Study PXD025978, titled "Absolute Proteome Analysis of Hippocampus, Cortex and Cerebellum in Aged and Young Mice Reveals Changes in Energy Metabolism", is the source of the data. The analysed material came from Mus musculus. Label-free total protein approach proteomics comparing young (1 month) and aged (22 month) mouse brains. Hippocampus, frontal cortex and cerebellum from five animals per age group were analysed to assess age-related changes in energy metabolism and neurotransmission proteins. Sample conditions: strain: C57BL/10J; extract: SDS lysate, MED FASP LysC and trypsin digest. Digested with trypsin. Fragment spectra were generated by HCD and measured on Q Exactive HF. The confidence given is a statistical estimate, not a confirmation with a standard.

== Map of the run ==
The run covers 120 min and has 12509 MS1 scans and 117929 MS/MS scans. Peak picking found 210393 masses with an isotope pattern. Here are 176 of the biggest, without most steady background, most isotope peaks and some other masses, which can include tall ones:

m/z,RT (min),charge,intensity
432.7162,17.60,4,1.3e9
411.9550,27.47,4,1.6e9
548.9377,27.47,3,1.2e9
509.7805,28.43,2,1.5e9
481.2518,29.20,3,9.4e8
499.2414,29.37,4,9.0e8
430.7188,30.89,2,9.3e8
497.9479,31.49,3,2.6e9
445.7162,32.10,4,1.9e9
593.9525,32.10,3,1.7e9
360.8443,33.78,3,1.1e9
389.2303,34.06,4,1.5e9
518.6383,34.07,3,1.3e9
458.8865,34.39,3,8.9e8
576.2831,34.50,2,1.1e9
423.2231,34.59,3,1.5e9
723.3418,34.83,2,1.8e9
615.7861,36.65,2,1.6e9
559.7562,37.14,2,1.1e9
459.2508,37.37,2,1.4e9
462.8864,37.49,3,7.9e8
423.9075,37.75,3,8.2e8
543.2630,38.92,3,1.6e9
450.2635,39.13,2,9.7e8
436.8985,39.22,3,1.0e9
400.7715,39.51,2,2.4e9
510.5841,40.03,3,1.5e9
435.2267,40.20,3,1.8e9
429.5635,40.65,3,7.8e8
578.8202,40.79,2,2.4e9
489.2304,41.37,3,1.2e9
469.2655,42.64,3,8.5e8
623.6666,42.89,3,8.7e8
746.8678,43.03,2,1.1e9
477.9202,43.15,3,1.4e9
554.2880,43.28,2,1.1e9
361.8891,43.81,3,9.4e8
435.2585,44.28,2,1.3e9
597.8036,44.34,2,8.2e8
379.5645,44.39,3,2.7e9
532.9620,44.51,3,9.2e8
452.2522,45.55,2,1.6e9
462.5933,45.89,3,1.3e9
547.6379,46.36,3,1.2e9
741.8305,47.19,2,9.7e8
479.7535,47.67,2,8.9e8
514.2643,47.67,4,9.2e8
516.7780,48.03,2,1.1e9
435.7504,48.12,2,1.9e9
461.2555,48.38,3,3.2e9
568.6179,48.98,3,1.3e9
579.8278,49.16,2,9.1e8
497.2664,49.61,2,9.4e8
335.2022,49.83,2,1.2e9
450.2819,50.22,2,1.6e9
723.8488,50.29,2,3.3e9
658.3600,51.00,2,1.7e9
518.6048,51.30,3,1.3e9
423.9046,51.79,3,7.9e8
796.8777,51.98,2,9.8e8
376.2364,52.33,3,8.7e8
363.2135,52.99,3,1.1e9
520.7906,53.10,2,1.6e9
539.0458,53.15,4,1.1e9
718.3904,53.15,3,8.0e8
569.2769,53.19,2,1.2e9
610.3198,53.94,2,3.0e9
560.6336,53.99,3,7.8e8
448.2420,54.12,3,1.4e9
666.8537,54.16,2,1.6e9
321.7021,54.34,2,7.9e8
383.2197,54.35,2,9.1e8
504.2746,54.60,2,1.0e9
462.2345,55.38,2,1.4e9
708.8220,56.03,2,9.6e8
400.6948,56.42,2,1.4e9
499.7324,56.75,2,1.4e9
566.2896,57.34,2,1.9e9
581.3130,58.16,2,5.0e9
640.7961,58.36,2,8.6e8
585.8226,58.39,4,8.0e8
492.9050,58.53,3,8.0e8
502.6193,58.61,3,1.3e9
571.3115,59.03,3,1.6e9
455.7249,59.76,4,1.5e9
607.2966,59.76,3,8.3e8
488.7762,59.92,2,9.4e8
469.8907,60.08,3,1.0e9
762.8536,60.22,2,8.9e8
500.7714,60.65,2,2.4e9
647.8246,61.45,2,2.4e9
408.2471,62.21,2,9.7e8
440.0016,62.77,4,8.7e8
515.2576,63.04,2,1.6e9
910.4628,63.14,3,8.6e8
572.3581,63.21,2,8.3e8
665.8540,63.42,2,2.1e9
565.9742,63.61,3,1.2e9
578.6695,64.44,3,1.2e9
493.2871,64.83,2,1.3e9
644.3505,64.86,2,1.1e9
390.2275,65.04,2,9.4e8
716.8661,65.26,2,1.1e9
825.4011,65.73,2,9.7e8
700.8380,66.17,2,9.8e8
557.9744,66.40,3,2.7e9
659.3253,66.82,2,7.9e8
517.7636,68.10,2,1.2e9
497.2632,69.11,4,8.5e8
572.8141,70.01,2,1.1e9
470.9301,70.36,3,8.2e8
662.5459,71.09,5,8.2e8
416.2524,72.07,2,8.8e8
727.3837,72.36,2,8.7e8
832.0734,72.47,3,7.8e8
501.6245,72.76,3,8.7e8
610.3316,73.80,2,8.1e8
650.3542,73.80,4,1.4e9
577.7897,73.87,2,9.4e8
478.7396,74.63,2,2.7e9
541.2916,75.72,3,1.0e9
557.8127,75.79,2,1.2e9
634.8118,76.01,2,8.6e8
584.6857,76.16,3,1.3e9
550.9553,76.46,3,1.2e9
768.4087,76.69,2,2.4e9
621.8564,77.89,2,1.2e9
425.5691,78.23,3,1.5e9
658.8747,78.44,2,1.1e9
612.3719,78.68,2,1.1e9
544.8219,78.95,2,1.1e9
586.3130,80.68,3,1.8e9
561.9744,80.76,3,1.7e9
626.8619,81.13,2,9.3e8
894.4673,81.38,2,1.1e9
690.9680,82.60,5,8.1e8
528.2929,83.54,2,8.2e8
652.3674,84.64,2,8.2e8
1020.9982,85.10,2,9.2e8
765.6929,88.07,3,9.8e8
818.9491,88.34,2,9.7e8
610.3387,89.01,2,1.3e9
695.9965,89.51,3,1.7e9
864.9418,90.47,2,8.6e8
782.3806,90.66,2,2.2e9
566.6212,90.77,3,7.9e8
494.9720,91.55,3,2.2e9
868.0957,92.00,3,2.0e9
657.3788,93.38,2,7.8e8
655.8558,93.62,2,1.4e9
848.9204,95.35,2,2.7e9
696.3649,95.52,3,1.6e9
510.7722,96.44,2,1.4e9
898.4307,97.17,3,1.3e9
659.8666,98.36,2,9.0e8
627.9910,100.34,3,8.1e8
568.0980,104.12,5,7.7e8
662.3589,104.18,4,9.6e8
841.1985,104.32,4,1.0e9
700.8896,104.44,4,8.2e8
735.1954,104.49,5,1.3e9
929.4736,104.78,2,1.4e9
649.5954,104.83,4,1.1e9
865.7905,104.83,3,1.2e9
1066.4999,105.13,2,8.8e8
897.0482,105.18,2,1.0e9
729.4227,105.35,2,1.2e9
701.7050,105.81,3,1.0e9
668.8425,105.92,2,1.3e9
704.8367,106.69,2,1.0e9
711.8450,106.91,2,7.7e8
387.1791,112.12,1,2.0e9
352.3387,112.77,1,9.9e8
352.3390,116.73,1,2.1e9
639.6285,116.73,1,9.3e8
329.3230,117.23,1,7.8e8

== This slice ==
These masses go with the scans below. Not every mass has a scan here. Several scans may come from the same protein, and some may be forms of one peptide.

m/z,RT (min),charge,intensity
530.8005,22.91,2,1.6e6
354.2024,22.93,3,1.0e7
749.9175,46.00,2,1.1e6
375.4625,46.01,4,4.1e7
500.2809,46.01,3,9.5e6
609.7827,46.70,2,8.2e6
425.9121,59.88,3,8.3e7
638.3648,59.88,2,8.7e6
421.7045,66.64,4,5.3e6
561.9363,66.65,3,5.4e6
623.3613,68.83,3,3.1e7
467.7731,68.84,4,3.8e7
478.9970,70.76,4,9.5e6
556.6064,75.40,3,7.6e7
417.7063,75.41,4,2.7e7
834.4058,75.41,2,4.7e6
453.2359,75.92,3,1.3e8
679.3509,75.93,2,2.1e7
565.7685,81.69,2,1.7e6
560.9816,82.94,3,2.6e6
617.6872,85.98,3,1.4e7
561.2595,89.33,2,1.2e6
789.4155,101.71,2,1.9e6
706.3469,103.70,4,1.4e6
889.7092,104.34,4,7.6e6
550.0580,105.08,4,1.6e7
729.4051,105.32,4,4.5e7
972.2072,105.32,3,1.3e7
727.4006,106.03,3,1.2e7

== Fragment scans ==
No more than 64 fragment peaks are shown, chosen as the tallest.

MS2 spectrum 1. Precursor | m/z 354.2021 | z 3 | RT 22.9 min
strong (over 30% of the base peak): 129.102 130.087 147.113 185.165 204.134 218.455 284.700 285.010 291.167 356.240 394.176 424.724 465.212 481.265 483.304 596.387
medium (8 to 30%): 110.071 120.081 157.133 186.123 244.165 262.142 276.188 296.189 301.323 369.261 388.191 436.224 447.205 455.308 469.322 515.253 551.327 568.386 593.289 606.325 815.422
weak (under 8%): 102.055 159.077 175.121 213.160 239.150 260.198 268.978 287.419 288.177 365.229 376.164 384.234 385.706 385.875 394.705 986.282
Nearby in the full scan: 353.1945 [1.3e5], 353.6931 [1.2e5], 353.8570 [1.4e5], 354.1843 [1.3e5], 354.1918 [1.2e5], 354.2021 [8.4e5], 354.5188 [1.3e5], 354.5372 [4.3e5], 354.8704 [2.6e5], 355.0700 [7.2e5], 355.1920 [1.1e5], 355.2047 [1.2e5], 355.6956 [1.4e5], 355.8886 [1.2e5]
Interpretation: VIRNIACSGK
Estimated confidence: 0.99
Marked peaks:
| m/z | ion |
|---|---|
| 129.102 | y1-H2O |
| 130.087 | y1-NH3 |
| 147.113 | y1 |
| 185.165 | a2 |
| 186.123 | y2-H2O |
| 204.134 | y2 |
| 213.160 | b2 |
| 291.167 | y3 |
| 369.261 | b3 |
| 376.164 | y4-H2O |
| 384.234 | int IRN |
| 394.176 | y4 |
| 424.724 | y8++ |
| 447.205 | y5-H2O |
| 455.308 | a4 |
| 465.212 | y5 |
| 481.265 | y9++ |
| 483.304 | b4 |
| 596.387 | b5 |

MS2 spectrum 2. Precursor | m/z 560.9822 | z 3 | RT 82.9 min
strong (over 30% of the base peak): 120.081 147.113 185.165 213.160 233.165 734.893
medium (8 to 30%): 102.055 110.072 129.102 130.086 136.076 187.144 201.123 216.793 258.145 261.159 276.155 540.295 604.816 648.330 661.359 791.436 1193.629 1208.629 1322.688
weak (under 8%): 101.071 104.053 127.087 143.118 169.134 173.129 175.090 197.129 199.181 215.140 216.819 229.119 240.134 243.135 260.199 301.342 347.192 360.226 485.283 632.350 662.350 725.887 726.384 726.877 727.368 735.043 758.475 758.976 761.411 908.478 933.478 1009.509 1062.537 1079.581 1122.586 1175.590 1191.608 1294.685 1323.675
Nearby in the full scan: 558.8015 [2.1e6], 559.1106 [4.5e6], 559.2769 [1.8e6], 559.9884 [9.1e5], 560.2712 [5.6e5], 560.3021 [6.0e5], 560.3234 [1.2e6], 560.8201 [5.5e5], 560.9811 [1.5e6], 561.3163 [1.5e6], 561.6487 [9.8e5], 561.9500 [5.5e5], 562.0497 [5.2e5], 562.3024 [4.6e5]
Interpretation: VIFLENYRVSLAEK
Estimated confidence: 0.99
Marked peaks:
| m/z | ion |
|---|---|
| 102.055 | imm(E) |
| 120.081 | imm(F) |
| 129.102 | y1-H2O |
| 130.086 | y1-NH3 |
| 136.076 | imm(Y) |
| 147.113 | y1 |
| 173.129 | int SL-CO |
| 185.165 | a2 |
| 201.123 | int SL |
| 213.160 | b2 |
| 215.140 | int LE-CO |
| 233.165 | int IF-CO |
| 243.135 | int LE |
| 258.145 | y2-H2O |
| 261.159 | int IF |
| 276.155 | y2 |
| 347.192 | y3 |
| 360.226 | b3 |
| 540.295 | y9++ |
| 604.816 | y10++ |
| 661.359 | y11++ |
| 725.887 | y12-H2O++ |
| 726.384 | y12-NH3++ |
| 734.893 | y12++ |
| 791.436 | y13++ |
| 1079.581 | y9 |
| 1191.608 | y10-NH3 |
| 1208.629 | y10 |

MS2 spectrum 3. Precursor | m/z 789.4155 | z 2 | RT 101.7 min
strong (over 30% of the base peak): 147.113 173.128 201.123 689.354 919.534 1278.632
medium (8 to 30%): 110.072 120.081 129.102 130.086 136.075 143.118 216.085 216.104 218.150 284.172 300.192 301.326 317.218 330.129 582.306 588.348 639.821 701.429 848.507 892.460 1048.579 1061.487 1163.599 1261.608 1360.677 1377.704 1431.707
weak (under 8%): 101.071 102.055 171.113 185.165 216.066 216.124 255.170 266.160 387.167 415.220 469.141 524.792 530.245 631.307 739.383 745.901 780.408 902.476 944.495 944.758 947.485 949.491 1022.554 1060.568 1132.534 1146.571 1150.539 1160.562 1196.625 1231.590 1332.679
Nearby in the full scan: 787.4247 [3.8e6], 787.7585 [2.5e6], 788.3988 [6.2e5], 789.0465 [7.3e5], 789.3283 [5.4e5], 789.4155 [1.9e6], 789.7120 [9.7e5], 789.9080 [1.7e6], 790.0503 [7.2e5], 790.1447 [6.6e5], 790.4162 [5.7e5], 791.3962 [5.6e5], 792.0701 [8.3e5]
Interpretation: SLVDDEAFIRDVAK
Estimated confidence: 0.99
Marked peaks:
| m/z | ion |
|---|---|
| 102.055 | imm(E) |
| 120.081 | imm(F) |
| 129.102 | y1-H2O |
| 130.086 | y1-NH3 |
| 143.118 | int VA-CO |
| 147.113 | y1 |
| 171.113 | int VA |
| 173.128 | a2 |
| 201.123 | b2 |
| 218.150 | y2 |
| 300.192 | b3 |
| 317.218 | y3 |
| 330.129 | int VDD |
| 415.220 | b4 |
| 524.792 | y9++ |
| 530.245 | b5 |
| 582.306 | y10++ |
| 588.348 | y5 |
| 631.307 | b11++ |
| 639.821 | y11++ |
| 689.354 | y12++ |
| 701.429 | y6 |
| 745.901 | y13++ |
| 780.408 | precursor-H2O++ |
| 848.507 | y7 |
| 919.534 | y8 |
| 1048.579 | y9 |
| 1146.571 | b10 |
| 1163.599 | y10 |
| 1261.608 | b11 |
| 1278.632 | y11 |
| 1332.679 | a12 |
| 1360.677 | b12 |
| 1377.704 | y12 |
| 1431.707 | b13 |

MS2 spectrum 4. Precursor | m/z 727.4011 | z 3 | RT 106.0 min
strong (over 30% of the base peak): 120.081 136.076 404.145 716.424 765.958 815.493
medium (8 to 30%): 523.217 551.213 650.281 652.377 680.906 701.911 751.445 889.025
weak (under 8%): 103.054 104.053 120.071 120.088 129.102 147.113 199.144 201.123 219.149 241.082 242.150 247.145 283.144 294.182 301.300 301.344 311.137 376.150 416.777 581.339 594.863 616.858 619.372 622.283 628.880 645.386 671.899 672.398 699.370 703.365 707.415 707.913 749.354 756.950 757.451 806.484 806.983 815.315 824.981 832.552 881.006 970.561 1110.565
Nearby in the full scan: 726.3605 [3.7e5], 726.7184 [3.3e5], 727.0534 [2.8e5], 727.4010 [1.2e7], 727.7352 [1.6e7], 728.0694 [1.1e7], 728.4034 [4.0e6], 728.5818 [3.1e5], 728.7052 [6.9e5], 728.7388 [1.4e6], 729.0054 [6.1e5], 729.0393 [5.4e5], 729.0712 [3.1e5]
Interpretation: [-17.0265]-QEYFVVAATLQDIIRRFK
Estimated confidence: 0.99
Marked peaks:
| m/z | ion |
|---|---|
| 120.081 | imm(F) |
| 129.102 | y1-H2O |
| 136.076 | imm(Y) |
| 147.113 | y1 |
| 199.144 | int VV |
| 219.149 | int FV-CO |
| 241.082 | b2 |
| 242.150 | int LQ |
| 247.145 | int FV |
| 283.144 | int YF-CO |
| 294.182 | y2 |
| 311.137 | int YF |
| 376.150 | a3 |
| 404.145 | b3 |
| 416.777 | y6++ |
| 523.217 | a4 |
| 551.213 | b4 |
| 594.863 | y9++ |
| 622.283 | a5 |
| 645.386 | y10++ |
| 650.281 | b5 |
| 671.899 | y11-H2O++ |
| 672.398 | y11-NH3++ |
| 680.906 | y11++ |
| 707.415 | y12-H2O++ |
| 707.913 | y12-NH3++ |
| 716.424 | y12++ |
| 749.354 | b6 |
| 756.950 | y13-H2O++ |
| 757.451 | y13-NH3++ |
| 765.958 | y13++ |
| 806.484 | y14-H2O++ |
| 806.983 | y14-NH3++ |
| 815.493 | y14++ |
| 832.552 | y6 |
| 889.025 | y15++ |
| 970.561 | y16++ |

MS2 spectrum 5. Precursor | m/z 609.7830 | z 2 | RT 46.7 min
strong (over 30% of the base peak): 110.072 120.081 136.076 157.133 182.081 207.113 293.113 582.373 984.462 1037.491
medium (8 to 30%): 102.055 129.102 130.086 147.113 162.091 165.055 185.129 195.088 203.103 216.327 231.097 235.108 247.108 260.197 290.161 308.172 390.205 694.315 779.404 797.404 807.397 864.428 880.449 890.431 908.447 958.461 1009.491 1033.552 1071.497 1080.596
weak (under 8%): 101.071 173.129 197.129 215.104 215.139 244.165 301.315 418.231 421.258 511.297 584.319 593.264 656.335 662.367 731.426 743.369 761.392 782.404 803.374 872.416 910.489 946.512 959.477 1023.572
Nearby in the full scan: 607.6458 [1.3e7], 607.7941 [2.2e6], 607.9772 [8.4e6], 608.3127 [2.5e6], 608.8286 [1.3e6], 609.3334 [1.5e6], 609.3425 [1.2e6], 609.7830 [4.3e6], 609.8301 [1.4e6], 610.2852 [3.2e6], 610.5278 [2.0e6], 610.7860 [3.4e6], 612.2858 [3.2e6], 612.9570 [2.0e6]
Interpretation: FSSDRTITEY
Estimated confidence: 0.99
Marked peaks:
| m/z | ion |
|---|---|
| 102.055 | imm(E) |
| 120.081 | imm(F) |
| 136.076 | imm(Y) |
| 182.081 | y1 |
| 197.129 | int TI-H2O |
| 203.103 | int TE-CO |
| 207.113 | a2 |
| 215.139 | int TI |
| 231.097 | int TE |
| 235.108 | b2 |
| 293.113 | y2-H2O |
| 593.264 | b5 |
| 694.315 | b6 |
| 779.404 | a7 |
| 782.404 | y6 |
| 807.397 | b7 |
| 880.449 | a8 |
| 890.431 | b8-H2O |
| 908.447 | b8 |
| 984.462 | y8 |
| 1009.491 | a9 |
| 1037.491 | b9 |
| 1071.497 | y9 |

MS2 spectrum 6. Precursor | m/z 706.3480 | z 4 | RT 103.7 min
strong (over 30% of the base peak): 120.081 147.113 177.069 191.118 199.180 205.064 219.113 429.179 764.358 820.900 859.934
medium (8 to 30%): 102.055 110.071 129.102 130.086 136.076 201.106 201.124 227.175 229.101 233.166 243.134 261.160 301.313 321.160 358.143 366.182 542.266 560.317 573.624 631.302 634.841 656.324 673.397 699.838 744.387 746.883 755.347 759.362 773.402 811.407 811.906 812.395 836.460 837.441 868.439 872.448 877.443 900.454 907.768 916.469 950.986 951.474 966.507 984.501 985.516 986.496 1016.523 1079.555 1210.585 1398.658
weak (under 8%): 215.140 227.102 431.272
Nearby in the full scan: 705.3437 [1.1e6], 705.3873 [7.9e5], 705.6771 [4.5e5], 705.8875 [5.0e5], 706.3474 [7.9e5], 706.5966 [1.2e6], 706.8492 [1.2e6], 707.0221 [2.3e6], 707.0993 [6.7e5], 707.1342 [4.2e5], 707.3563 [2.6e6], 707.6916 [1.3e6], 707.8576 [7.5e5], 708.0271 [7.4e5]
Interpretation: TCAYTNHTVLPEALERWPVSMFEK
Estimated confidence: 0.90
Marked peaks:
| m/z | ion |
|---|---|
| 102.055 | imm(E) |
| 110.071 | imm(H) |
| 120.081 | imm(F) |
| 129.102 | y1-H2O |
| 130.086 | y1-NH3 |
| 136.076 | imm(Y) |
| 147.113 | y1 |
| 177.069 | a2 |
| 205.064 | b2 |
| 573.624 | y14+++ |
| 746.883 | y12++ |
| 811.407 | y13++ |
| 811.906 | y13++ isotope |
| 859.934 | y14++ |
| 900.454 | b16++ |
| 907.768 | y23+++ |
| 916.469 | y15++ |
| 1016.523 | y17++ |

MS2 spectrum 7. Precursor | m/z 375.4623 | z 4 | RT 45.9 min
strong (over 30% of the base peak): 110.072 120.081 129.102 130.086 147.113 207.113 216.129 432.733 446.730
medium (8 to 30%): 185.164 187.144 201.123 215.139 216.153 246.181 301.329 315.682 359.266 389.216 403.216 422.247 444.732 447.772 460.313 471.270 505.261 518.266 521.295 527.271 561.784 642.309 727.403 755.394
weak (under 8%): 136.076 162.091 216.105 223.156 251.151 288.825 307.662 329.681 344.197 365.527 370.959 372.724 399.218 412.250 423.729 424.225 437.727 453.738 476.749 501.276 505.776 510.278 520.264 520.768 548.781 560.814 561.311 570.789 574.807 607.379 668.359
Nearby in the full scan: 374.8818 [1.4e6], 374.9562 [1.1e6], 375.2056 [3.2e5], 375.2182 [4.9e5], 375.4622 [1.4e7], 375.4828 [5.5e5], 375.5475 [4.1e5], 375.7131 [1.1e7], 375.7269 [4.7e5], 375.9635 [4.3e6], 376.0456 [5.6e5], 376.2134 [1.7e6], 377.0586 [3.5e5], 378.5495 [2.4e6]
Interpretation: SFNRHLHFTLVK
Estimated confidence: 0.99
Marked peaks:
| m/z | ion |
|---|---|
| 110.072 | imm(H) |
| 120.081 | imm(F) |
| 129.102 | y1-H2O |
| 130.086 | y1-NH3 |
| 147.113 | y1 |
| 187.144 | int TL-CO |
| 207.113 | a2 |
| 215.139 | int TL |
| 223.156 | int HL-CO |
| 246.181 | y2 |
| 251.151 | int HL |
| 359.266 | y3 |
| 370.959 | precursor-H2O++++ |
| 372.724 | y6++ |
| 422.247 | y10+++ |
| 437.727 | b7-H2O++ |
| 446.730 | b7++ |
| 460.313 | y4 |
| 471.270 | y11+++ |
| 520.264 | b8++ |
| 520.768 | b8++ isotope |
| 521.295 | int NRHL |
| 561.784 | b9-H2O++ |
| 570.789 | b9++ |
| 607.379 | y5 |
| 642.309 | b5 |
| 727.403 | a6 |
| 755.394 | b6 |

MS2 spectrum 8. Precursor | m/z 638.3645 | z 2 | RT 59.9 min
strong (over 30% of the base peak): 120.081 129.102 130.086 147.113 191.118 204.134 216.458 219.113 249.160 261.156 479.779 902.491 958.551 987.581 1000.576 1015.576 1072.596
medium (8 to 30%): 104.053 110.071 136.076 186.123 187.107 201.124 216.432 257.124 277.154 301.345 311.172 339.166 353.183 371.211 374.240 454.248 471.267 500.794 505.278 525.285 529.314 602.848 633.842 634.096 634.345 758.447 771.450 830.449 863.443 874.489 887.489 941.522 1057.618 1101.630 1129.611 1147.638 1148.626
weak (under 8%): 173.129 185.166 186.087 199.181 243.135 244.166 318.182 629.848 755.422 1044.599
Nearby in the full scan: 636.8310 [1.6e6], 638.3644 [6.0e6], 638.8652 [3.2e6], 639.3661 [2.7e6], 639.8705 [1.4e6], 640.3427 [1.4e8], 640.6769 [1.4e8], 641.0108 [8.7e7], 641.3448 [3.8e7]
Interpretation: AFVPRTVMIGGK
Estimated confidence: 0.99
Marked peaks:
| m/z | ion |
|---|---|
| 104.053 | imm(M) |
| 120.081 | imm(F) |
| 129.102 | y1-H2O |
| 130.086 | y1-NH3 |
| 147.113 | y1 |
| 173.129 | int TV-CO |
| 186.123 | y2-H2O |
| 187.107 | y2-NH3 |
| 191.118 | a2 |
| 201.124 | int TV |
| 204.134 | y2 |
| 219.113 | b2 |
| 261.156 | y3 |
| 318.182 | b3 |
| 374.240 | y4 |
| 471.267 | y9-NH3++ |
| 479.779 | y9++ |
| 505.278 | y5 |
| 529.314 | y10++ |
| 602.848 | y11++ |
| 629.848 | precursor-NH3++ |
| 771.450 | b7 |
| 902.491 | b8 |
| 941.522 | y9-NH3 |
| 958.551 | y9 |
| 987.581 | a9 |
| 1015.576 | b9 |
| 1044.599 | a10 |
| 1057.618 | y10 |
| 1072.596 | b10 |
| 1101.630 | a11 |
| 1129.611 | b11 |

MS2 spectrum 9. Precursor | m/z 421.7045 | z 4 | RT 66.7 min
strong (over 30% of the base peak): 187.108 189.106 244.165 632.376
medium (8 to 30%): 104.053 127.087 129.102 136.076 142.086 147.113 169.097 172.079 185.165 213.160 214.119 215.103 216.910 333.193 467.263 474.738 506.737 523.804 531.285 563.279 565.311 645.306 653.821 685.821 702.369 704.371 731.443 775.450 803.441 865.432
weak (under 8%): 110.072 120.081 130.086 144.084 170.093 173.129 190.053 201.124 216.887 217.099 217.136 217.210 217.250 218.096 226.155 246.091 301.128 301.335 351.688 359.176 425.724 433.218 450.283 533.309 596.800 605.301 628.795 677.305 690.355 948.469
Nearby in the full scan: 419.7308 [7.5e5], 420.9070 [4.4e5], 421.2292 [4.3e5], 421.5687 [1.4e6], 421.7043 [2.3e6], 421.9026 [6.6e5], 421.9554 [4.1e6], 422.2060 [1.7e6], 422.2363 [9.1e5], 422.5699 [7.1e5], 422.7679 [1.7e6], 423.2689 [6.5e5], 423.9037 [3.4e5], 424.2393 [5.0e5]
Interpretation: DVVNMLM[+15.9949]YHDRFK
Estimated confidence: 0.99
Marked peaks:
| m/z | ion |
|---|---|
| 104.053 | imm(M) |
| 110.072 | imm(H) |
| 120.081 | imm(F) |
| 129.102 | y1-H2O |
| 130.086 | y1-NH3 |
| 136.076 | imm(Y) |
| 147.113 | y1 |
| 187.108 | a2 |
| 189.106 | y4+++ |
| 214.119 | int VN |
| 215.103 | b2 |
| 218.096 | int NM-CO |
| 246.091 | int NM |
| 301.128 | int YH |
| 351.688 | y5++ |
| 359.176 | int NML |
| 433.218 | y6++ |
| 450.283 | y3 |
| 474.738 | y7-CH4SO++ |
| 506.737 | y7++ |
| 563.279 | y8++ |
| 565.311 | y4 |
| 596.800 | y9-CH4SO++ |
| 628.795 | y9++ |
| 653.821 | y10-CH4SO++ |
| 677.305 | y10-NH3++ |
| 685.821 | y10++ |
| 702.369 | y5 |
| 865.432 | y6 |
| 948.469 | y7-CH4SO |

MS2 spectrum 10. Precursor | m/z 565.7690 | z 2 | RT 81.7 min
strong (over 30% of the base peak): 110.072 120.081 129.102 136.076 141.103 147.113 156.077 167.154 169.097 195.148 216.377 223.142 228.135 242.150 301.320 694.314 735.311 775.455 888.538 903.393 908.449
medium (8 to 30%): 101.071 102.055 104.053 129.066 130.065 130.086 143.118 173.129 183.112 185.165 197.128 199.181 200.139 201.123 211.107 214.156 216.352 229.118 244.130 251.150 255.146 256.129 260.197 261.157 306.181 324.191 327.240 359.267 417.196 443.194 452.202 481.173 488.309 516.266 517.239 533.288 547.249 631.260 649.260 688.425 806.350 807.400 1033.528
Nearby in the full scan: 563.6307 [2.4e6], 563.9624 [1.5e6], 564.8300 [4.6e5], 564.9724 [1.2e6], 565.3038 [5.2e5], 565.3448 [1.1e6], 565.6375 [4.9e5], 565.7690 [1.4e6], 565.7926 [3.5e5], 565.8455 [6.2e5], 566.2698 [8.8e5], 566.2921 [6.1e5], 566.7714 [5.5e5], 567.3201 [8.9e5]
Interpretation: INPASMFDVH
Estimated confidence: 0.99
Marked peaks:
| m/z | ion |
|---|---|
| 104.053 | imm(M) |
| 110.072 | imm(H) |
| 120.081 | imm(F) |
| 156.077 | y1 |
| 200.139 | a2 |
| 211.107 | b2-NH3 |
| 228.135 | b2 |
| 255.146 | y2 |
| 256.129 | int PAS |
| 443.194 | y8-H2O++ |
| 452.202 | y8++ |
| 481.173 | int SMFD |
| 517.239 | y4 |
| 649.260 | int PASMFD |
| 735.311 | y6 |
| 806.350 | y7 |
| 903.393 | y8 |

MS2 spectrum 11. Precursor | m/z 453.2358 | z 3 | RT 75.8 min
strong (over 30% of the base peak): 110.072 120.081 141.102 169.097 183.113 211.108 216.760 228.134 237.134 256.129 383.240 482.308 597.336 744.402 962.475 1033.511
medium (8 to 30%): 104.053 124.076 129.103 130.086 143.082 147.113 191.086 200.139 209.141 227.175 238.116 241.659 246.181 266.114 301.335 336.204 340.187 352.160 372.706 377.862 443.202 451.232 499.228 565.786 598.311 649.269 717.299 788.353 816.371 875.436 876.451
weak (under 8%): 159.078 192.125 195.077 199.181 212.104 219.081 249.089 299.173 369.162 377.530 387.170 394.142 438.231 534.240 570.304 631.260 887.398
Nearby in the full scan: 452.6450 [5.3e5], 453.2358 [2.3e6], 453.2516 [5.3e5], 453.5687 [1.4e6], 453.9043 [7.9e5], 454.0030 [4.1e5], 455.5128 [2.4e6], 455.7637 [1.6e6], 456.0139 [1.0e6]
Compared with scan 10, this peptide measures about 227.16 Da heavier. Shared peaks include scan 10's b2. Moved by the same mass: scan 10's y1 to 383.240 (y3 here), y2 to 482.308 (y4 here), y4 to 744.402 (y6 here), y6 to 962.475 (y8 here), y7 to 1033.511 (y9 here).
Interpretation: INPASMFDVHVK
Estimated confidence: 0.99
Marked peaks:
| m/z | ion |
|---|---|
| 104.053 | imm(M) |
| 110.072 | imm(H) |
| 120.081 | imm(F) |
| 129.103 | y1-H2O |
| 130.086 | y1-NH3 |
| 141.102 | int PA-CO |
| 147.113 | y1 |
| 159.078 | int AS |
| 169.097 | int PA |
| 191.086 | int SM-CO |
| 192.125 | y3++ |
| 200.139 | a2 |
| 209.141 | int VH-CO |
| 211.108 | b2-NH3 |
| 212.104 | int NP |
| 219.081 | int SM |
| 228.134 | b2 |
| 237.134 | int VH |
| 238.116 | int PAS-H2O |
| 241.659 | y4++ |
| 246.181 | y2 |
| 256.129 | int PAS |
| 299.173 | y5++ |
| 336.204 | int VHV |
| 352.160 | int DVH |
| 372.706 | y6++ |
| 377.530 | y10+++ |
| 377.862 | y10+++ isotope |
| 383.240 | y3 |
| 387.170 | int PASM |
| 394.142 | int MFD |
| 438.231 | y7++ |
| 451.232 | int DVHV |
| 482.308 | y4 |
| 499.228 | int FDVH |
| 534.240 | int PASMF |
| 565.786 | y10++ |
| 597.336 | y5 |
| 649.269 | int PASMFD |
| 744.402 | y6 |
| 875.436 | y7 |
| 962.475 | y8 |
| 1033.511 | y9 |

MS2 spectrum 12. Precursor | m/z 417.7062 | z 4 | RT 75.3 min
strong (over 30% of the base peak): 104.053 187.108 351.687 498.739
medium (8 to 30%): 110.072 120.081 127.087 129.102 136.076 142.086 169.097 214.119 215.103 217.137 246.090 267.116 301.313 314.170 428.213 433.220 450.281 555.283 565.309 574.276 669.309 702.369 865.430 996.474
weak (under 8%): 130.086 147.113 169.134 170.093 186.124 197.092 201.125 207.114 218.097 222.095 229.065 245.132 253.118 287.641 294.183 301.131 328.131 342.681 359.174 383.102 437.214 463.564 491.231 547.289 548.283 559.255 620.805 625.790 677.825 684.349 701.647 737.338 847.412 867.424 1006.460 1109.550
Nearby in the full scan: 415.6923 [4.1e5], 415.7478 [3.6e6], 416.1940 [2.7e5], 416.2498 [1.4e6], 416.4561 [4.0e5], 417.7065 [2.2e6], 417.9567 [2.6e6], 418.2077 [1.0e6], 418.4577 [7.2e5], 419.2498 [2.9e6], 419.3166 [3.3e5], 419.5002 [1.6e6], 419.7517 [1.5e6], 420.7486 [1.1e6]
Against scan 9, the neutral mass is about 15.99 Da lighter. Recurring here: scan 9's b2, y1, y3, y4, y5, y5++, y6 and y6++. Moved by the same mass, divided by the ion's charge: that scan's y7++ to 498.739, y8++ to 555.283, y9++ to 620.805, y10++ to 677.825.
Interpretation: DVVNMLMYHDRFK
Estimated confidence: 0.99
Marked peaks:
| m/z | ion |
|---|---|
| 104.053 | imm(M) |
| 110.072 | imm(H) |
| 120.081 | imm(F) |
| 129.102 | y1-H2O |
| 130.086 | y1-NH3 |
| 136.076 | imm(Y) |
| 147.113 | y1 |
| 186.124 | int VN-CO |
| 187.108 | a2 |
| 197.092 | b2-H2O |
| 214.119 | int VN |
| 215.103 | b2 |
| 217.137 | int ML-CO |
| 218.097 | int NM-CO |
| 245.132 | int ML |
| 246.090 | int NM |
| 294.183 | y2 |
| 301.131 | int YH |
| 314.170 | b3 |
| 342.681 | y5-H2O++ |
| 351.687 | y5++ |
| 359.174 | int NML |
| 428.213 | b4 |
| 433.220 | y6++ |
| 450.281 | y3 |
| 498.739 | y7++ |
| 548.283 | y4-NH3 |
| 555.283 | y8++ |
| 559.255 | b5 |
| 565.309 | y4 |
| 620.805 | y9++ |
| 669.309 | y10-NH3++ |
| 677.825 | y10++ |
| 702.369 | y5 |
| 847.412 | y6-H2O |
| 865.430 | y6 |
| 996.474 | y7 |
| 1109.550 | y8 |

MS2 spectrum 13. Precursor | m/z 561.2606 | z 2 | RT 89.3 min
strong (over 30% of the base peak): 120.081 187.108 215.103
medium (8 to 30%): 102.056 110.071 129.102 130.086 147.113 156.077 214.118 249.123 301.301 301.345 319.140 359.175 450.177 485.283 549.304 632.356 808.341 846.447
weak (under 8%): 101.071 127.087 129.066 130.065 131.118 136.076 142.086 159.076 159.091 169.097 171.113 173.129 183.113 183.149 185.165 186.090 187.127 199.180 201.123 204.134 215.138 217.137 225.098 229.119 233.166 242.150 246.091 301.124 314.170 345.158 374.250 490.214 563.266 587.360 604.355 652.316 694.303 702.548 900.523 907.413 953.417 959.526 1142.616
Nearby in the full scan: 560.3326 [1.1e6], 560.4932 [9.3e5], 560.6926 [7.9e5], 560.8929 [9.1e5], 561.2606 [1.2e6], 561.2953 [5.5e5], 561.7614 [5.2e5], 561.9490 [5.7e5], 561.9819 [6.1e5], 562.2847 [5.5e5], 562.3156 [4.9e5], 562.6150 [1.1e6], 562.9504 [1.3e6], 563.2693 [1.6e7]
Relative to scan 12, the neutral mass is about 546.29 Da lighter. The peaks in common include scan 12's b2 and b3. Moved by the same mass: that scan's y5 to 156.077 (y1 here), y6 to 319.140 (y2 here), y7 to 450.177 (y3 here), y8 to 563.266 (y4 here).
Interpretation: DVVNMLMYH
Estimated confidence: 0.99
Marked peaks:
| m/z | ion |
|---|---|
| 110.071 | imm(H) |
| 136.076 | imm(Y) |
| 156.077 | y1 |
| 187.108 | a2 |
| 215.103 | b2 |
| 314.170 | b3 |
| 319.140 | y2 |
| 345.158 | int VNM |
| 359.175 | int NML |
| 450.177 | y3 |
| 490.214 | int NMLM |
| 563.266 | y4 |
| 694.303 | y5 |
| 808.341 | y6 |
| 907.413 | y7 |

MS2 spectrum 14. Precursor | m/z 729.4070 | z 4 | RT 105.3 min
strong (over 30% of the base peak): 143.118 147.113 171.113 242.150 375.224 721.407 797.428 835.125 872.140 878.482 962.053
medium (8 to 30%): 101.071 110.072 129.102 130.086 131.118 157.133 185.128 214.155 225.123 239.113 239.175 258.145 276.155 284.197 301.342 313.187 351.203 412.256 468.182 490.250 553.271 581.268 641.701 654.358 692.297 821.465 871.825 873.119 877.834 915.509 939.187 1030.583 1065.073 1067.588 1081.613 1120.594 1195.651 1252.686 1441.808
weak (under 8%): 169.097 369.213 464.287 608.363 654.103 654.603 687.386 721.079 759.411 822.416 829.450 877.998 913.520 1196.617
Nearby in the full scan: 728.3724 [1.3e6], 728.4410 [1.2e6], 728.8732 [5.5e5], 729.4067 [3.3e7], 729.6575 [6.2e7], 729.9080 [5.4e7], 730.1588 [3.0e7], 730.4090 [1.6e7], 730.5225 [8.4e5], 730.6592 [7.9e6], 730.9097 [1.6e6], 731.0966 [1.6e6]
Interpretation: VAIQLNDTHPALSIPELMRILVDVEK
Estimated confidence: 0.99
Marked peaks:
| m/z | ion |
|---|---|
| 101.071 | imm(Q) |
| 110.072 | imm(H) |
| 129.102 | y1-H2O |
| 130.086 | y1-NH3 |
| 143.118 | a2 |
| 147.113 | y1 |
| 157.133 | int AI-CO |
| 169.097 | int PA |
| 171.113 | b2 |
| 185.128 | int AI |
| 214.155 | int IQ-CO |
| 239.113 | int TH |
| 242.150 | int IQ |
| 258.145 | y2-H2O |
| 276.155 | y2 |
| 284.197 | b3 |
| 313.187 | int AIQ |
| 369.213 | int PALS |
| 375.224 | y3 |
| 412.256 | b4 |
| 468.182 | int NDTH |
| 490.250 | y4 |
| 608.363 | y10++ |
| 641.701 | y17+++ |
| 687.386 | y18+++ |
| 721.079 | y19+++ |
| 721.407 | y12++ |
| 759.411 | y20+++ |
| 797.428 | y21+++ |
| 821.465 | y14++ |
| 835.125 | y22+++ |
| 877.998 | y15++ |
| 913.520 | y16++ |
| 915.509 | y24+++ |
| 939.187 | y25+++ |
| 962.053 | y17++ |
| 1030.583 | y18++ |
| 1195.651 | y21++ |
| 1441.808 | y12 |

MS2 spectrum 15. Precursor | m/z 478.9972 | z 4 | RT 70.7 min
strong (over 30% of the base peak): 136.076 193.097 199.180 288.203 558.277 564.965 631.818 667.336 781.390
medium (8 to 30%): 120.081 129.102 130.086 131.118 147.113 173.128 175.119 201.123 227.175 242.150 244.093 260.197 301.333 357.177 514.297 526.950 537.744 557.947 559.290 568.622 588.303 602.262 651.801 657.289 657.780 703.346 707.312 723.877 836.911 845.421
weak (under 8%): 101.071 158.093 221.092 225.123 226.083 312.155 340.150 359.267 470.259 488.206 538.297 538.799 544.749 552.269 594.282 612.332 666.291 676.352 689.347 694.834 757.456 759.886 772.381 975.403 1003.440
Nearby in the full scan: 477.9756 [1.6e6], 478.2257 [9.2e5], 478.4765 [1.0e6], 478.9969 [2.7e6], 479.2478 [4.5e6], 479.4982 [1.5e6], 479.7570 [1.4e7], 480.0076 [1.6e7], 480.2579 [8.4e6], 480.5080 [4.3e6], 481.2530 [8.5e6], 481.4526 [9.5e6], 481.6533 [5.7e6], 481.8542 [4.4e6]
Interpretation: GYNAREFYERLPELR
Estimated confidence: 0.99
Marked peaks:
| m/z | ion |
|---|---|
| 120.081 | imm(F) |
| 136.076 | imm(Y) |
| 158.093 | y1-NH3 |
| 175.119 | y1 |
| 193.097 | a2 |
| 221.092 | b2 |
| 288.203 | y2 |
| 514.297 | y4 |
| 526.950 | y12+++ |
| 538.297 | y8++ |
| 538.799 | y8++ isotope |
| 564.965 | y13+++ |
| 676.352 | y10++ |

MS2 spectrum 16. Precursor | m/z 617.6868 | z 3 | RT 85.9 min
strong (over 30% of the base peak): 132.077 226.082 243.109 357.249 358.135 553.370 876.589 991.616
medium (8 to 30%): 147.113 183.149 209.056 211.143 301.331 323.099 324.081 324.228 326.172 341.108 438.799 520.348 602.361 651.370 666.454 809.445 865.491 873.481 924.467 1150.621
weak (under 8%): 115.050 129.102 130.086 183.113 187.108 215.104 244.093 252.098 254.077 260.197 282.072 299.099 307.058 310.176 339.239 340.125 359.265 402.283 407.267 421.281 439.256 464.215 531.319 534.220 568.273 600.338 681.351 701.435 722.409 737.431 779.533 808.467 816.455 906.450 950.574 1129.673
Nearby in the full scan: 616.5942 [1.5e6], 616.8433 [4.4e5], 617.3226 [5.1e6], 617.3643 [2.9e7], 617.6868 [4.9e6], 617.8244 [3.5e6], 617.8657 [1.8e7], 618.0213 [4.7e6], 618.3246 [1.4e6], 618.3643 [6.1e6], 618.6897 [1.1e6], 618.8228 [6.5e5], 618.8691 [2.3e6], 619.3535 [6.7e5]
Interpretation: [-17.0265]-QISVRGIAGLGDVAEVRK
Estimated confidence: 0.90
Marked peaks:
| m/z | ion |
|---|---|
| 129.102 | y1-H2O |
| 130.086 | y1-NH3 |
| 147.113 | y1 |
| 402.283 | y3 |
| 531.319 | y4 |
| 602.361 | y5 |
| 701.435 | y6 |
| 737.431 | b7 |
| 808.467 | b8 |
| 816.455 | y7 |
| 865.491 | b9 |
| 873.481 | y8 |
| 1150.621 | b12 |
Likely also present: NQDPIIPVPLK/2 at m/z 617.36, with b2 243.109, y2 260.197, y3 357.249, b3 358.135, y5 553.370, b5 568.273, y6 666.454, y8 876.589, y9 991.616

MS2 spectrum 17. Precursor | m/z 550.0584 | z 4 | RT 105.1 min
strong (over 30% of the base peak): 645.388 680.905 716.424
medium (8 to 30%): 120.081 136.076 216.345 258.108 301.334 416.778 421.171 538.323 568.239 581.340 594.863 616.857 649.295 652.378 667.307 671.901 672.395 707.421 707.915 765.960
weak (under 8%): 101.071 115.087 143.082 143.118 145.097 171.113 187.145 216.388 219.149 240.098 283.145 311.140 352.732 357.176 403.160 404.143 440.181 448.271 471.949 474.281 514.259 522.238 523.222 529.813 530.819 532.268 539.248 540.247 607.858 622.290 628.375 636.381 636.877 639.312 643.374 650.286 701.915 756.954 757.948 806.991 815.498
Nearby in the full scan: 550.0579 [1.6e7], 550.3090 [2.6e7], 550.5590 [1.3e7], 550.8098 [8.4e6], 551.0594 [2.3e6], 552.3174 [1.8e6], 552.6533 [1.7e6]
Relative to scan 4, the neutral mass is about 17.02 Da heavier. Shared peaks include scan 4's y6++, y9++, y10++, y11++, y12++, y13++ and y14++. Shifted by that mass: scan 4's b2 to 258.108, b3 to 421.171, b4 to 568.239, b5 to 667.307.
Interpretation: QEYFVVAATLQDIIRRFK
Estimated confidence: 0.99
Marked peaks:
| m/z | ion |
|---|---|
| 101.071 | a1 |
| 115.087 | int AA-CO |
| 120.081 | imm(F) |
| 136.076 | imm(Y) |
| 143.082 | int AA |
| 143.118 | int VA-CO |
| 171.113 | int VA |
| 240.098 | b2-H2O |
| 258.108 | b2 |
| 283.145 | int YF-CO |
| 311.140 | int YF |
| 357.176 | int LQD |
| 403.160 | b3-H2O |
| 404.143 | b3-NH3 |
| 416.778 | y6++ |
| 421.171 | b3 |
| 440.181 | int EYF |
| 529.813 | y8-NH3++ |
| 538.323 | y8++ |
| 539.248 | int EYFV |
| 540.247 | a4 |
| 568.239 | b4 |
| 594.863 | y9++ |
| 636.381 | y10-H2O++ |
| 636.877 | y10-NH3++ |
| 639.312 | a5 |
| 645.388 | y10++ |
| 649.295 | b5-H2O |
| 650.286 | b5-NH3 |
| 667.307 | b5 |
| 671.901 | y11-H2O++ |
| 672.395 | y11-NH3++ |
| 680.905 | y11++ |
| 707.421 | y12-H2O++ |
| 707.915 | y12-NH3++ |
| 716.424 | y12++ |
| 756.954 | y13-H2O++ |
| 765.960 | y13++ |
| 815.498 | y14++ |

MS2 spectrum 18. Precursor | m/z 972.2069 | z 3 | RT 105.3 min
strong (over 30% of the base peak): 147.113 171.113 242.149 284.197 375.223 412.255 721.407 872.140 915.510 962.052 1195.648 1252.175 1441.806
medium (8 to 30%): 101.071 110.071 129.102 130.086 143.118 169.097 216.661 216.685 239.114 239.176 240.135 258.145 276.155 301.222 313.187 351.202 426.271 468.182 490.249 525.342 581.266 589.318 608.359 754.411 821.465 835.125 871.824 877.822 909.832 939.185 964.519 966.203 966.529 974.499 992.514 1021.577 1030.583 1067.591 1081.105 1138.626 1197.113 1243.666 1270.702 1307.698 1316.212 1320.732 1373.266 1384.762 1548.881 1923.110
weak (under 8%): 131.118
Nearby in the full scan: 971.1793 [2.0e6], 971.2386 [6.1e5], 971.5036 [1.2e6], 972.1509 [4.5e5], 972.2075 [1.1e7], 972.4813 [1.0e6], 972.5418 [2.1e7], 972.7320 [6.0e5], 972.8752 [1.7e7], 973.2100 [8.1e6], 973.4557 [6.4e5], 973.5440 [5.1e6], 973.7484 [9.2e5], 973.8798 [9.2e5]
Same neutral mass as scan 14, in a different charge state and at about the same time. Recurring here: that scan's y12, y12++, y14++, y17++, y18++, y21++, y24+++ and y25+++.
Interpretation: VAIQLNDTHPALSIPELMRILVDVEK
Estimated confidence: 0.99
Marked peaks:
| m/z | ion |
|---|---|
| 101.071 | imm(Q) |
| 110.071 | imm(H) |
| 129.102 | y1-H2O |
| 130.086 | y1-NH3 |
| 143.118 | a2 |
| 147.113 | y1 |
| 169.097 | int PA |
| 171.113 | b2 |
| 239.114 | int TH |
| 242.149 | int IQ |
| 258.145 | y2-H2O |
| 276.155 | y2 |
| 284.197 | b3 |
| 313.187 | int AIQ |
| 375.223 | y3 |
| 412.255 | b4 |
| 426.271 | int AIQL |
| 468.182 | int NDTH |
| 490.249 | y4 |
| 525.342 | b5 |
| 589.318 | y5 |
| 608.359 | y10++ |
| 721.407 | y12++ |
| 754.411 | b7 |
| 821.465 | y14++ |
| 915.510 | y24+++ |
| 939.185 | y25+++ |
| 962.052 | y17++ |
| 964.519 | a9 |
| 966.203 | precursor-H2O+++ |
| 966.529 | precursor-NH3+++ |
| 974.499 | b9-H2O |
| 992.514 | b9 |
| 1021.577 | y18-H2O++ |
| 1030.583 | y18++ |
| 1081.105 | y19++ |
| 1138.626 | y20++ |
| 1195.648 | y21++ |
| 1243.666 | y22-NH3++ |
| 1252.175 | y22++ |
| 1270.702 | b23++ |
| 1307.698 | y23-NH3++ |
| 1316.212 | y23++ |
| 1384.762 | b25++ |
| 1441.806 | y12 |
| 1923.110 | y17 |

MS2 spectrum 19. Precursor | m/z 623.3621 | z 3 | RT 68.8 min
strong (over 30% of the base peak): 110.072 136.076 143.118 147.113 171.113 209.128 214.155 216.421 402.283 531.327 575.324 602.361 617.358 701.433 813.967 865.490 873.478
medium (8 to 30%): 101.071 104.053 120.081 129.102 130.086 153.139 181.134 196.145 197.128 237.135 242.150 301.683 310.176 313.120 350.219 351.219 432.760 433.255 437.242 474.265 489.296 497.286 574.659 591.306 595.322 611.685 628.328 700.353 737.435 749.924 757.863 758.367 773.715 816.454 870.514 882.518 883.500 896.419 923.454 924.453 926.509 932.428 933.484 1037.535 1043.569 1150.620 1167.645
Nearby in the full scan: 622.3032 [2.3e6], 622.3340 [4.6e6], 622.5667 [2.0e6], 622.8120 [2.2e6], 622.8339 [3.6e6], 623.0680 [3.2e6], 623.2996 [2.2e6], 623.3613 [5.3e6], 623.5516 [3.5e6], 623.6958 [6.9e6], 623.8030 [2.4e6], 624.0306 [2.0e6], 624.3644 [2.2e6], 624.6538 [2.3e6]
Against scan 16, the neutral mass is about 17.03 Da heavier. The peaks in common include that scan's y1, y3, y4, y5, y6, y7 and y8. Moved by the same mass: that scan's b9 to 882.518, b12 to 1167.645.
Interpretation: QISVRGIAGLGDVAEVRK
Estimated confidence: 0.99
Marked peaks:
| m/z | ion |
|---|---|
| 101.071 | a1 |
| 129.102 | y1-H2O |
| 130.086 | y1-NH3 |
| 143.118 | int GI-CO |
| 147.113 | y1 |
| 171.113 | int GI |
| 214.155 | a2 |
| 242.150 | b2 |
| 301.683 | y5++ |
| 351.219 | y6++ |
| 402.283 | y3 |
| 432.760 | b9-H2O++ |
| 437.242 | y8++ |
| 489.296 | b10-H2O++ |
| 531.327 | y4 |
| 575.324 | b12-H2O++ |
| 602.361 | y5 |
| 617.358 | precursor-H2O+++ |
| 701.433 | y6 |
| 737.435 | b7-NH3 |
| 813.967 | y16++ |
| 816.454 | y7 |
| 865.490 | b9-NH3 |
| 870.514 | y17++ |
| 873.478 | y8 |
| 882.518 | b9 |
| 1150.620 | b12-NH3 |
| 1167.645 | b12 |

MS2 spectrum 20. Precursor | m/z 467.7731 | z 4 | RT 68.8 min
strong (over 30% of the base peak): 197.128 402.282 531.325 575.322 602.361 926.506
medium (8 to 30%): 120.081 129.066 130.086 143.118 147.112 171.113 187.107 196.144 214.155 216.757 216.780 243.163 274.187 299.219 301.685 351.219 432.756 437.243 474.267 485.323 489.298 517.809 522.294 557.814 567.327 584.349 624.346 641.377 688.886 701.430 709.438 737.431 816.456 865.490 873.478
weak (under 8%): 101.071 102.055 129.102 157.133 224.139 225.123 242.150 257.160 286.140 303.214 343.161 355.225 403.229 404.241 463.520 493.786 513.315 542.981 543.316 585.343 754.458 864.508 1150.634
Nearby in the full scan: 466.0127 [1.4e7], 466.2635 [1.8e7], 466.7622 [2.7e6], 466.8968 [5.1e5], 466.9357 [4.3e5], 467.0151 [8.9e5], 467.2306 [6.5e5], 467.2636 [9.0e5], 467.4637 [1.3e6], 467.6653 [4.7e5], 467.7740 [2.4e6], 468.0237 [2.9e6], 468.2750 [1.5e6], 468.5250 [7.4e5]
The same neutral mass as scan 19, in a different charge state and at about the same time. Shared peaks include scan 19's y4, y5, y5++, y6, y6++, y7, y8 and y8++.
Interpretation: QISVRGIAGLGDVAEVRK
Estimated confidence: 0.99
Marked peaks:
| m/z | ion |
|---|---|
| 101.071 | a1 |
| 102.055 | imm(E) |
| 129.066 | int AG |
| 129.102 | y1-H2O |
| 130.086 | y1-NH3 |
| 143.118 | int GI-CO |
| 147.112 | y1 |
| 171.113 | int GI |
| 187.107 | int SV |
| 214.155 | a2 |
| 224.139 | b2-H2O |
| 225.123 | b2-NH3 |
| 242.150 | b2 |
| 257.160 | y4-H2O++ |
| 286.140 | int LGD |
| 301.685 | y5++ |
| 303.214 | y2 |
| 343.161 | int GLGD |
| 351.219 | y6++ |
| 402.282 | y3 |
| 404.241 | b8-H2O++ |
| 432.756 | b9-H2O++ |
| 437.243 | y8++ |
| 463.520 | precursor-NH3++++ |
| 489.298 | b10-H2O++ |
| 493.786 | y9++ |
| 513.315 | y4-H2O |
| 517.809 | b11-H2O++ |
| 522.294 | y10++ |
| 531.325 | y4 |
| 542.981 | y16+++ |
| 543.316 | y16+++ isotope |
| 557.814 | y11++ |
| 567.327 | b5-NH3 |
| 575.322 | b12-H2O++ |
| 584.349 | b5 |
| 602.361 | y5 |
| 624.346 | b6-NH3 |
| 641.377 | b6 |
| 701.430 | y6 |
| 737.431 | b7-NH3 |
| 754.458 | b7 |
| 816.456 | y7 |
| 864.508 | b9-H2O |
| 865.490 | b9-NH3 |
| 873.478 | y8 |

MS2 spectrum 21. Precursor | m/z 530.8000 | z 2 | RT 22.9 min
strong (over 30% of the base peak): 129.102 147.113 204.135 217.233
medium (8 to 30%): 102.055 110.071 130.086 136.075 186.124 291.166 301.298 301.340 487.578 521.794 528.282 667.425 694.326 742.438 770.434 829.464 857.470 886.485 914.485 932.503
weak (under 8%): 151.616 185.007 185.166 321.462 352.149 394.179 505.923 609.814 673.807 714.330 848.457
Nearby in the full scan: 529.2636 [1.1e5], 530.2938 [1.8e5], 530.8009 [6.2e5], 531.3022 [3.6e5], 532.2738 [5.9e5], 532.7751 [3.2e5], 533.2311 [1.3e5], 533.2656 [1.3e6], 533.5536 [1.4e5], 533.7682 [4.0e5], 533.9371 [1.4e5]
The same neutral mass as scan 1, at another charge and at about the same time. Recurring here: scan 1's y1, y2, y3 and y4.
Interpretation: VIRNIACSGK
Estimated confidence: 0.99
Marked peaks:
| m/z | ion |
|---|---|
| 129.102 | y1-H2O |
| 130.086 | y1-NH3 |
| 147.113 | y1 |
| 185.166 | a2 |
| 186.124 | y2-H2O |
| 204.135 | y2 |
| 291.166 | y3 |
| 394.179 | y4 |
| 521.794 | precursor-H2O++ |
| 667.425 | b6 |
| 742.438 | a7 |
| 770.434 | b7 |
| 857.470 | b8 |
| 914.485 | b9 |

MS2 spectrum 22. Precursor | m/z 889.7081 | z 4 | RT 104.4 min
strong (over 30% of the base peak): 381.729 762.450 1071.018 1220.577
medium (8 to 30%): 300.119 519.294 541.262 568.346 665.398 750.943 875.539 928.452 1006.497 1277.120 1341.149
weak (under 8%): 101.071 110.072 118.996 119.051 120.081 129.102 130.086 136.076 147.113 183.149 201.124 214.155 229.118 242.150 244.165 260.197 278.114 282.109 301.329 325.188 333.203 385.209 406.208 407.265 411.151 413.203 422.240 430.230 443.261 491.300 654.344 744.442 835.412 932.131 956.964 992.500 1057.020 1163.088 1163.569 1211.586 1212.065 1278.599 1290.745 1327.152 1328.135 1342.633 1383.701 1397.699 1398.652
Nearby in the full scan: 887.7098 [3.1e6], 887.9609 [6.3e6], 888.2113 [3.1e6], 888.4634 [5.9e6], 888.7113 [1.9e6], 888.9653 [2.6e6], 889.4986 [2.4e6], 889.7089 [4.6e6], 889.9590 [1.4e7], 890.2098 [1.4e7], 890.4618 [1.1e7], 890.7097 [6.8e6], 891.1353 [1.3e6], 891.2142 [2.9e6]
Interpretation: FSSDRTITEYAREIWGVEPSDLQIPPPNLPK
Estimated confidence: 0.90
Marked peaks:
| m/z | ion |
|---|---|
| 101.071 | imm(Q) |
| 120.081 | imm(F) |
| 129.102 | y1-H2O |
| 130.086 | y1-NH3 |
| 136.076 | imm(Y) |
| 147.113 | y1 |
| 201.124 | int VE-CO |
| 214.155 | int LQ-CO |
| 229.118 | int VE |
| 242.150 | int LQ |
| 244.165 | y2 |
| 282.109 | int PSD-H2O |
| 300.119 | int PSD |
| 325.188 | int PNL |
| 333.203 | y6++ |
| 381.729 | y7++ |
| 406.208 | int PPPN |
| 413.203 | int VEPS |
| 422.240 | int PPNL |
| 519.294 | int PPPNL |
| 541.262 | int PSDLQ |
| 568.346 | y5 |
| 654.344 | int PSDLQI |
| 665.398 | y6 |
| 762.450 | y7 |
| 835.412 | b14++ |
| 875.539 | y8 |
| 928.452 | b15++ |
| 932.131 | b24+++ |
| 956.964 | b16++ |
| 1006.497 | b17++ |
| 1071.018 | b18++ |
| 1212.065 | b21-NH3++ |
| 1220.577 | b21++ |
| 1277.120 | b22++ |
| 1341.149 | b23++ |
| 1397.699 | b24++ |

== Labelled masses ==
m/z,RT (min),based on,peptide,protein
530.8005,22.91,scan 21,VIRNIACSGK,Pygb
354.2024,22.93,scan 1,VIRNIACSGK,Pygb
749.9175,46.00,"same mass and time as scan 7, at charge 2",SFNRHLHFTLVK,Pygb
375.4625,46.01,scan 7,SFNRHLHFTLVK,Pygb
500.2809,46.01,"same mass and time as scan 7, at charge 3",SFNRHLHFTLVK,Pygb
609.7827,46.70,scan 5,FSSDRTITEY,Pygb
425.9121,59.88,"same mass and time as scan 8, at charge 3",AFVPRTVMIGGK,Pygb
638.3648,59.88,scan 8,AFVPRTVMIGGK,Pygb
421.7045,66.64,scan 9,DVVNMLM[+15.9949]YHDRFK,Pygb
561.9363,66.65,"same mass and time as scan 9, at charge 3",DVVNMLM[+15.9949]YHDRFK,Pygb
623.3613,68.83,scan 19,QISVRGIAGLGDVAEVRK,Pygb
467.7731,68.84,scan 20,QISVRGIAGLGDVAEVRK,Pygb
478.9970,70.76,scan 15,GYNAREFYERLPELR,Pygb
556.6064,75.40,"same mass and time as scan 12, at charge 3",DVVNMLMYHDRFK,Pygb
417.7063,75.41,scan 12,DVVNMLMYHDRFK,Pygb
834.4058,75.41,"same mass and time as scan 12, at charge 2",DVVNMLMYHDRFK,Pygb
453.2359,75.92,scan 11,INPASMFDVHVK,Pygb
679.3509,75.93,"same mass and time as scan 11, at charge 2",INPASMFDVHVK,Pygb
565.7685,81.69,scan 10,INPASMFDVH,Pygb
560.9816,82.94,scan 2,VIFLENYRVSLAEK,Pygb (or a close relative)
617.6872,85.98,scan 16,[-17.0265]-QISVRGIAGLGDVAEVRK,Pygb
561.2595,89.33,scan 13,DVVNMLMYH,Pygb
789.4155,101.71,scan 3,SLVDDEAFIRDVAK,Pygb
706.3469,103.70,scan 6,TCAYTNHTVLPEALERWPVSMFEK,Pygb
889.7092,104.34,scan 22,FSSDRTITEYAREIWGVEPSDLQIPPPNLPK,Pygb
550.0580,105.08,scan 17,QEYFVVAATLQDIIRRFK,Pygb (or a close relative)
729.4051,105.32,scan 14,VAIQLNDTHPALSIPELMRILVDVEK,Pygb
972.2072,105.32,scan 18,VAIQLNDTHPALSIPELMRILVDVEK,Pygb
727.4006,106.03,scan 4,[-17.0265]-QEYFVVAATLQDIIRRFK,Pygb (or a close relative)

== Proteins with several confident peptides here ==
- Scans 1, 2, 3, 4, 5, 6, 7, 8, 9, 10, 11, 12, 13, 14, 15, 16, 17, 18, 19, 20, 21 and 22: 16 peptides of Glycogen phosphorylase, brain form (Pygb, Q8CI94). These scans cover residues 13-42, 296-313, 334-359, 372-395, 524-537, 558-569, 598-609, 643-656, 726-740, 761-773 and 802-842 of its 843 residues. 2 of the peptides could also come from a close relative.